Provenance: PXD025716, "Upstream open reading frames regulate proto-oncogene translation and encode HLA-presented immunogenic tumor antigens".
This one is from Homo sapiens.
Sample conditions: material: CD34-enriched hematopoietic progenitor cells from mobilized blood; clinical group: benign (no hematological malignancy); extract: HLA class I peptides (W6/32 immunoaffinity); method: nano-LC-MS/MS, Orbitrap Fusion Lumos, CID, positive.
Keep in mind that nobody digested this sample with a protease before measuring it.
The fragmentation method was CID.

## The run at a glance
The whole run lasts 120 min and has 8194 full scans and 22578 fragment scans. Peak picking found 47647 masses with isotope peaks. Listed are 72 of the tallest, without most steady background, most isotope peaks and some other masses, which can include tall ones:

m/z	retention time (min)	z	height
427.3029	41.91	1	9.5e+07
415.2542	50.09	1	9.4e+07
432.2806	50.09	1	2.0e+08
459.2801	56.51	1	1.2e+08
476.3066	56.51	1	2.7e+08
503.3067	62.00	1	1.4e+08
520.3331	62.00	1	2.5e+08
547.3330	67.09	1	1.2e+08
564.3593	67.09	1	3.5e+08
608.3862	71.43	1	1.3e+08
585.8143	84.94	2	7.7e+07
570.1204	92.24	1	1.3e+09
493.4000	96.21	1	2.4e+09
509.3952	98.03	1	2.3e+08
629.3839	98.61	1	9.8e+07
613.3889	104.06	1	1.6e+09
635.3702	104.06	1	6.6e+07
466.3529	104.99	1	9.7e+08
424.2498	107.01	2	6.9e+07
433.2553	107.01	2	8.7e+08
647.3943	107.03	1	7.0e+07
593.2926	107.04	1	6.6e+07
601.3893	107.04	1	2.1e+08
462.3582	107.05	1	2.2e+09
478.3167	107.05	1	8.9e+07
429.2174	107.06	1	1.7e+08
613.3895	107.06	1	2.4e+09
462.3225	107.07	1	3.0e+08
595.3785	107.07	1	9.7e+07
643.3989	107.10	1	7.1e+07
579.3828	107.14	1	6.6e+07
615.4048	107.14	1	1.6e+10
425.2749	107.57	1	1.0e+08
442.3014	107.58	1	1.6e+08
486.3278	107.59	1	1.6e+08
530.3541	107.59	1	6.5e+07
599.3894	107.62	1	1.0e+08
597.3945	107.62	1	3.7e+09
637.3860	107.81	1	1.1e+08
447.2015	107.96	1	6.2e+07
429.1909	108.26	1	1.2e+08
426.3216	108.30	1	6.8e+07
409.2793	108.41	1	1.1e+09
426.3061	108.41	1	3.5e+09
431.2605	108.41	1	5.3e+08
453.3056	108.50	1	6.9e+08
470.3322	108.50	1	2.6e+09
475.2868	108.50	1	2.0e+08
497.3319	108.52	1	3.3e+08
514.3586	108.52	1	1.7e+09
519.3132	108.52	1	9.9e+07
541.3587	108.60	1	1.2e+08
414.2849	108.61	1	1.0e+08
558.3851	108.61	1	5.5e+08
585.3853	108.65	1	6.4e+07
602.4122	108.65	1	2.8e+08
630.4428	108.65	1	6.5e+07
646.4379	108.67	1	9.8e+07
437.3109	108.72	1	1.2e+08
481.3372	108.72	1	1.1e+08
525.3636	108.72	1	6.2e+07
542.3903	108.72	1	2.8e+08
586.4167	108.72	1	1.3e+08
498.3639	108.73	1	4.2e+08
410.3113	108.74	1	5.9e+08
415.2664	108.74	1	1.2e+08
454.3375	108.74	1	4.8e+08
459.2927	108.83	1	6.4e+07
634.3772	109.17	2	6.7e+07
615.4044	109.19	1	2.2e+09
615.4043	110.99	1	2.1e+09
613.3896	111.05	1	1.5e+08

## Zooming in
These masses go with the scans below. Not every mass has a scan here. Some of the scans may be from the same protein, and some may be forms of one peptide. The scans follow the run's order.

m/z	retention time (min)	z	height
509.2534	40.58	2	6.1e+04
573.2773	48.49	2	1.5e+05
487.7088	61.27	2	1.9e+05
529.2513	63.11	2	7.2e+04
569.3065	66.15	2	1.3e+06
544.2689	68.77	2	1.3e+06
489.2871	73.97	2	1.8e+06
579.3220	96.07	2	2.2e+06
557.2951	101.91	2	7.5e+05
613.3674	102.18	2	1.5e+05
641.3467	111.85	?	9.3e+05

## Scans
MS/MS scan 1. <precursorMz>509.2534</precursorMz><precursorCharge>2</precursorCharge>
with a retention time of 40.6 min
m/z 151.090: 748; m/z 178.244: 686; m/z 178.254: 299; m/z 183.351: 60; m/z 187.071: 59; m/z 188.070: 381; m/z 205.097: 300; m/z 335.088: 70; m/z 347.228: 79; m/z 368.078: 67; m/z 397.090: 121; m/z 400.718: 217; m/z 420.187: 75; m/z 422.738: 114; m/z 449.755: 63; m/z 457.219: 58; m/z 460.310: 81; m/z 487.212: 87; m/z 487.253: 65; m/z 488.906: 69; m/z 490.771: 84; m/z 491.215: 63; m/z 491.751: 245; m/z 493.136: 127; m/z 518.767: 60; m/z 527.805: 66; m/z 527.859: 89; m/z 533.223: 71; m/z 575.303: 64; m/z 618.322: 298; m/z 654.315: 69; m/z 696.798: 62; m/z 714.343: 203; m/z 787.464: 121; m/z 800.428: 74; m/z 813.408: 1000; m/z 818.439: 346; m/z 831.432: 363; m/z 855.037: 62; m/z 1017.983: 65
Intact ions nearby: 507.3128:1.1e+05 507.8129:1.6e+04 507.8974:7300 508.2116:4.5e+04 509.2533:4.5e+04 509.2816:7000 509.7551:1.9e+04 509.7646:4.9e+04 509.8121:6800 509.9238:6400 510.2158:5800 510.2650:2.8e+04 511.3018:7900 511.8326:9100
What each peak is:
mz,ion
187.071,b2
205.097,y1
487.212,b5
714.343,b7
813.408,b8
831.432,y7
Possible sequences:
1. GEDGKVQVW, 99%
Protein: Telomerase protein component 1 (TEP1, Q99973)

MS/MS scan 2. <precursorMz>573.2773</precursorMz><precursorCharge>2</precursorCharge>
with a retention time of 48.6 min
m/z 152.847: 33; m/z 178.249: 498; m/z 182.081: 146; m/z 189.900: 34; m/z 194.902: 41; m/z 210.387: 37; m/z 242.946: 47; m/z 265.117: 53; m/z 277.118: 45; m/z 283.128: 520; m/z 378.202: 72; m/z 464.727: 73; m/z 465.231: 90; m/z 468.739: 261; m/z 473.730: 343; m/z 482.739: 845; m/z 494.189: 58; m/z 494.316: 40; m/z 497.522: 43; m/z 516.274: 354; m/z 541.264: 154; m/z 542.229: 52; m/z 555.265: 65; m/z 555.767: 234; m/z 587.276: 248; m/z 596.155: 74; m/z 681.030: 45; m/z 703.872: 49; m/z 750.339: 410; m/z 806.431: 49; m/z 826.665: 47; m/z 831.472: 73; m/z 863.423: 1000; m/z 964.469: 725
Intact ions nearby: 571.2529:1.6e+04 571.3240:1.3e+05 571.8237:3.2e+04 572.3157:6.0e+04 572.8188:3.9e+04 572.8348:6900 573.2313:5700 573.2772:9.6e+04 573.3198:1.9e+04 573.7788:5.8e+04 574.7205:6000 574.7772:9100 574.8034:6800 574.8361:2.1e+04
What each peak is:
mz,ion
182.081,y1
265.117,y2-H2O
283.128,y2
378.202,y3-H2O
473.730,b8-H2O^2
482.739,b8^2
541.264,y4-H2O
587.276,b5
750.339,b6
863.423,b7
964.469,b8
Possible sequences:
1. SERDVYLTY, 99%
Protein: TraB domain-containing protein (TRABD, Q9H4I3)

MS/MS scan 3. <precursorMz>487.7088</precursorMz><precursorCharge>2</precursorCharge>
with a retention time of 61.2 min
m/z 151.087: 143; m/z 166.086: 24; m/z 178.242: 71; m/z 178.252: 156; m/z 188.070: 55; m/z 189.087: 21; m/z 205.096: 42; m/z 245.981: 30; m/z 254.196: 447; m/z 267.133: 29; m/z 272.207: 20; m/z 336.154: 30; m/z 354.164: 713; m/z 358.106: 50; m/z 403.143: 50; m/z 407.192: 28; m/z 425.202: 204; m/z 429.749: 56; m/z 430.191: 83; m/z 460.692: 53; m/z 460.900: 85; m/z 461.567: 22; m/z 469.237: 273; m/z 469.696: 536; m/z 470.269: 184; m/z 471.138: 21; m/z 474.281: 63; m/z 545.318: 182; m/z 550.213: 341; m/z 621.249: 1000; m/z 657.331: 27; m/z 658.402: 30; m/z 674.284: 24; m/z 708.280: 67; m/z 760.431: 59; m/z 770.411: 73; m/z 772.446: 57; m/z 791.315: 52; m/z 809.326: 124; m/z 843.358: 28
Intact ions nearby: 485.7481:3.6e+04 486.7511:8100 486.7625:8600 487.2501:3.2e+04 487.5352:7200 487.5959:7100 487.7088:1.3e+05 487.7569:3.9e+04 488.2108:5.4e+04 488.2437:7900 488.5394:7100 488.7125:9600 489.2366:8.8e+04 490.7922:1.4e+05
What each peak is:
mz,ion
166.086,y1
189.087,internal ST
267.133,y2
336.154,y3-H2O
354.164,y3
403.143,b4
407.192,y4-H2O
425.202,y4
550.213,b5
621.249,b6
708.280,b7
791.315,b8-H2O
809.326,b8
Possible sequences:
1. AESDFASTF, 99%
Protein: COP9 signalosome complex subunit 7a (COPS7A, Q9UBW8)

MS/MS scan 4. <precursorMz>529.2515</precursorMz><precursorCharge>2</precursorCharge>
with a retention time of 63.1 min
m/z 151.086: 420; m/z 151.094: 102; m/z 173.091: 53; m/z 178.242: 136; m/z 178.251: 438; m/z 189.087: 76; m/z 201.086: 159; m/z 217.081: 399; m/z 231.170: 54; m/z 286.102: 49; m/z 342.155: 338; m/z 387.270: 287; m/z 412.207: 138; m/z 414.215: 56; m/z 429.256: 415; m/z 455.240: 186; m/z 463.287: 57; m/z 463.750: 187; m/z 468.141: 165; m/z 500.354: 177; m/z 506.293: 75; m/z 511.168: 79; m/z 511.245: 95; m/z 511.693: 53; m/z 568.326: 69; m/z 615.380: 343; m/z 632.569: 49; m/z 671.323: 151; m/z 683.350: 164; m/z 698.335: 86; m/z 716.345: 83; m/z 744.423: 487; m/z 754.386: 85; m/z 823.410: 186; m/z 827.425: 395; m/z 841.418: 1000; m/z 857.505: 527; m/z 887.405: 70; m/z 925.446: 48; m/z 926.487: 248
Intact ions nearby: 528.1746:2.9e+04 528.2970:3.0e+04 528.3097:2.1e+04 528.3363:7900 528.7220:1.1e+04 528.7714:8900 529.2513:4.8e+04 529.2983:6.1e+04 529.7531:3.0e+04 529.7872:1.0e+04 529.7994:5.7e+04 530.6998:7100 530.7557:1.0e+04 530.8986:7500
What each peak is:
mz,ion
189.087,a2
217.081,b2
286.102,b3-H2O
342.155,y2
412.207,y7-H2O^2
455.240,y3
568.326,y4
683.350,y5
698.335,b7-H2O
716.345,b7
754.386,y6
823.410,y7-H2O
841.418,y7
Possible sequences:
1. SESADLIHW, 99%
Protein: Nesprin-1 (SYNE1, Q8NF91)
Further peaks fit a co-eluting peptide: AEIEDIRVL, charge 2, m/z 529.30; its peaks: b2 201.086, y2 231.170, y3 387.270, y4 500.354, y5 615.380, b6 671.323, y6 744.423, b7 827.425, y7 857.505, b8 926.487

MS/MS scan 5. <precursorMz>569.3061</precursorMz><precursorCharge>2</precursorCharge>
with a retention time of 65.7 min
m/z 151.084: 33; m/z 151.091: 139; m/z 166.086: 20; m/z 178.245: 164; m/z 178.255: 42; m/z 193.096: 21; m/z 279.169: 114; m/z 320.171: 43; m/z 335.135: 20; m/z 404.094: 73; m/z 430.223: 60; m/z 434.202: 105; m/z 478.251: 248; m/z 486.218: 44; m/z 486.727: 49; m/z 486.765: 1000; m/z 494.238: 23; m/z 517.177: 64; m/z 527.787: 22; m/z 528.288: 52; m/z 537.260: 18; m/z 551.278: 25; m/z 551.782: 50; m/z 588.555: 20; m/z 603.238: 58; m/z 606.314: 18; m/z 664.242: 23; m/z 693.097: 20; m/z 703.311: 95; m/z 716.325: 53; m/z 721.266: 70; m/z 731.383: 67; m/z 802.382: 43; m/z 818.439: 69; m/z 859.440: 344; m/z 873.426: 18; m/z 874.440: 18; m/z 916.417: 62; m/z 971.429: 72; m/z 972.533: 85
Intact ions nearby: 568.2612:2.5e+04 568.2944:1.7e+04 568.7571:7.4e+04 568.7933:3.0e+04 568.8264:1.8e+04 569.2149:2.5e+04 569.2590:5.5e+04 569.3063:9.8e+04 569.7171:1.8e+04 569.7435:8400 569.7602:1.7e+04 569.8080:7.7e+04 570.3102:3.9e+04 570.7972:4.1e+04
What each peak is:
mz,ion
166.086,y1
279.169,y2
320.171,b2
430.223,b7^2
478.251,b8-NH3^2
486.765,b8^2
731.383,b6
818.439,y7
859.440,b7
Possible sequences:
1. RYPSNLQLF, 99%
Protein: Telomerase protein component 1 (TEP1, Q99973)
Further peaks fit a co-eluting peptide: GYNVKFDM[+15.9949]F, charge 2, m/z 568.76; its peaks: b3 335.135, b4 434.202, y5 703.311, y6 802.382, y7 916.417, b8 971.429

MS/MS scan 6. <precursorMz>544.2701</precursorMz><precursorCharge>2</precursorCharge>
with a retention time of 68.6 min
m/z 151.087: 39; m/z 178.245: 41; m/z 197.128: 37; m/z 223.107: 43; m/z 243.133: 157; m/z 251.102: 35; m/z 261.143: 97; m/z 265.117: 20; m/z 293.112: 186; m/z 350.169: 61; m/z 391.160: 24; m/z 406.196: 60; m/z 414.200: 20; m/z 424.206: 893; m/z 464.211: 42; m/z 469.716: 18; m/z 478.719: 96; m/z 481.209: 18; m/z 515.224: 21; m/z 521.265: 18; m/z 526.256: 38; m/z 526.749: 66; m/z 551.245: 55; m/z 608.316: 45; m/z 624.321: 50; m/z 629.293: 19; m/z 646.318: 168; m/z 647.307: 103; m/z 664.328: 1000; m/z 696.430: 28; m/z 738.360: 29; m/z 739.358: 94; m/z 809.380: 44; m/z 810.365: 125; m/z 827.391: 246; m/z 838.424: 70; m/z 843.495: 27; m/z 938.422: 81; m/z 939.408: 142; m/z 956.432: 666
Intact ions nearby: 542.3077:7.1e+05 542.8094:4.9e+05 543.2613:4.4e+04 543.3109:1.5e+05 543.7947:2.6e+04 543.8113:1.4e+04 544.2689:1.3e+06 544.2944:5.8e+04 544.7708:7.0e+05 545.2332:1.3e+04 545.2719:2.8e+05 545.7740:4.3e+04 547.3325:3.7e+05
What each peak is:
mz,ion
223.107,internal YS-CO
243.133,y2-H2O
251.102,internal YS
261.143,y2
265.117,internal YE-CO
293.112,internal YE
350.169,b3
406.196,y3-H2O
424.206,y3
464.211,b4
551.245,b5
624.321,y5
646.318,b6-H2O
647.307,b6-NH3
664.328,b6
738.360,y6
809.380,b7-H2O
810.365,b7-NH3
827.391,b7
938.422,b8-H2O
939.408,b8-NH3
956.432,b8
Possible sequences:
1. VYSNSIYEL, 99%
Protein: Stimulator of interferon genes protein (STING1, Q86WV6)

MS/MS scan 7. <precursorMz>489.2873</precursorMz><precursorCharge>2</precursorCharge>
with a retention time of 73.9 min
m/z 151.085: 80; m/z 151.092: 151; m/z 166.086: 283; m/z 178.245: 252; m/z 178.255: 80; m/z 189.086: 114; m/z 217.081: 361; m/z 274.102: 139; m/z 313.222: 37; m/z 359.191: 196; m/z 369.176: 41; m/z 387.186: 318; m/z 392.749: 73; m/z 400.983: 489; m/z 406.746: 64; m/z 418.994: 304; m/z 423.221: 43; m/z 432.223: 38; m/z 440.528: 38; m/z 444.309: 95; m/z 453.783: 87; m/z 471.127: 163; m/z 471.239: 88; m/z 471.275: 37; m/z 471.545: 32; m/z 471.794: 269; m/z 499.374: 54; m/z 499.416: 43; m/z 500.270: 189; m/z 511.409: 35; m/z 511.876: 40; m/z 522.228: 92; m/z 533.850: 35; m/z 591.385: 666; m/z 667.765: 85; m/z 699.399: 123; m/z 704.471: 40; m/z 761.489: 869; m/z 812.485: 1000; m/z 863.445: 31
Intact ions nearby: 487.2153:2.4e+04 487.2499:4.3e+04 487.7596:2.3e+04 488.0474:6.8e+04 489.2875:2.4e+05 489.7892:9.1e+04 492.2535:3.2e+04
What each peak is:
mz,ion
166.086,y1
189.086,a2
217.081,b2
274.102,b3
313.222,internal IKA
359.191,a4
369.176,b4-H2O
387.186,b4
406.746,b8^2
500.270,b5
591.385,y5
699.399,b7
704.471,y6
761.489,y7
812.485,b8
Possible sequences:
1. SEGLIKALF, 99%
Protein: Exosome RNA helicase MTR4 (MTREX, P42285)

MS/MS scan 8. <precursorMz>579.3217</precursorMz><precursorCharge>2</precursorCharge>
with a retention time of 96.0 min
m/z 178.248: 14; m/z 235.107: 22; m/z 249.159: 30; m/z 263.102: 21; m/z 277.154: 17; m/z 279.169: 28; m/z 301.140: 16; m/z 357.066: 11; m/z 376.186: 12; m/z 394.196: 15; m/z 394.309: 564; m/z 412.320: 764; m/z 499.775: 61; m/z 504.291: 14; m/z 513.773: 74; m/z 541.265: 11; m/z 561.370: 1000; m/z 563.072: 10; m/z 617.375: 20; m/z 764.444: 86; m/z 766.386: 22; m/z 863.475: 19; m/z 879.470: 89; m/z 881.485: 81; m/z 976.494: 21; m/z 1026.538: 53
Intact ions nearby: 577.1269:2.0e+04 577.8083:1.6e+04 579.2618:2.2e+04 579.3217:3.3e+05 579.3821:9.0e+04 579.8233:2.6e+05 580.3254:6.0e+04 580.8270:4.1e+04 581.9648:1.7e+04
What each peak is:
mz,ion
249.159,a2
277.154,b2
279.169,y2
376.186,y3-H2O
394.196,y3
504.291,b4
513.773,b8^2
541.265,y4
617.375,b5
764.444,b6
863.475,y7-H2O
879.470,b7
881.485,y7
1026.538,b8
Possible sequences:
1. LYARLFDFL, 99%
Protein: Unconventional myosin-If (MYO1F, O00160)

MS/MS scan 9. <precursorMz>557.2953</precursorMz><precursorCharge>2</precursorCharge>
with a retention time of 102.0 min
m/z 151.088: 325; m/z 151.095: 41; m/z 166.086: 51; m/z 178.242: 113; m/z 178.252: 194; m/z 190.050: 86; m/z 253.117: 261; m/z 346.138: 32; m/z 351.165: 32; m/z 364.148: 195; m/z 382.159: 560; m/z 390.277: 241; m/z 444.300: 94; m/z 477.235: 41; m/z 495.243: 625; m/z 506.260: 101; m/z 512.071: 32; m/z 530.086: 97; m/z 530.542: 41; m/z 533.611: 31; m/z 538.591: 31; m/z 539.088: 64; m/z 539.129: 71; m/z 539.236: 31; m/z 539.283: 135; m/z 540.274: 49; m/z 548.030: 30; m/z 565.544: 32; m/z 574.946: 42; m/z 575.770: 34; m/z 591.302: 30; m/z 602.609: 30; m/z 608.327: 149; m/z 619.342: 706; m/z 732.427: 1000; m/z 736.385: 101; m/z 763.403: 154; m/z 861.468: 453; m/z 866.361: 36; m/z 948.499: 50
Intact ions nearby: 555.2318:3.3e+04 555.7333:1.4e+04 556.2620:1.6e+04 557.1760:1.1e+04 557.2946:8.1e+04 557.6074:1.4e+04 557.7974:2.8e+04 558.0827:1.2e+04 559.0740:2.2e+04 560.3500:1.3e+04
What each peak is:
mz,ion
166.086,y1
253.117,y2
364.148,y3-H2O
382.159,y3
477.235,y4-H2O
495.243,y4
506.260,b4
608.327,y5
619.342,b5
732.427,b6
736.385,y6
861.468,b7
948.499,b8
Possible sequences:
1. TYIQILESF, 99%
Protein: Fanconi anemia group M protein (FANCM, Q8IYD8)

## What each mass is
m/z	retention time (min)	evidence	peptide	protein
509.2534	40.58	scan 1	GEDGKVQVW	TEP1
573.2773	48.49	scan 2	SERDVYLTY	TRABD
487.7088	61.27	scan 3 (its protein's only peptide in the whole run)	AESDFASTF	COPS7A (rests on one peptide)
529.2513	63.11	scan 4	SESADLIHW	SYNE1
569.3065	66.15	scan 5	RYPSNLQLF	TEP1
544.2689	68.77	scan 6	VYSNSIYEL	STING1
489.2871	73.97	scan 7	SEGLIKALF	MTREX
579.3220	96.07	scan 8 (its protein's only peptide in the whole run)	LYARLFDFL	MYO1F (rests on one peptide)
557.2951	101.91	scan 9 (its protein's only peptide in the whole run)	TYIQILESF	FANCM (rests on one peptide)
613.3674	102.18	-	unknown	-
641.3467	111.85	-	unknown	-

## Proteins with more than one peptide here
- Scans 1 and 5: 2 peptides of Telomerase protein component 1 (TEP1, Q99973). These scans cover residues 464-472 and 1903-1911 of its 2627 residues.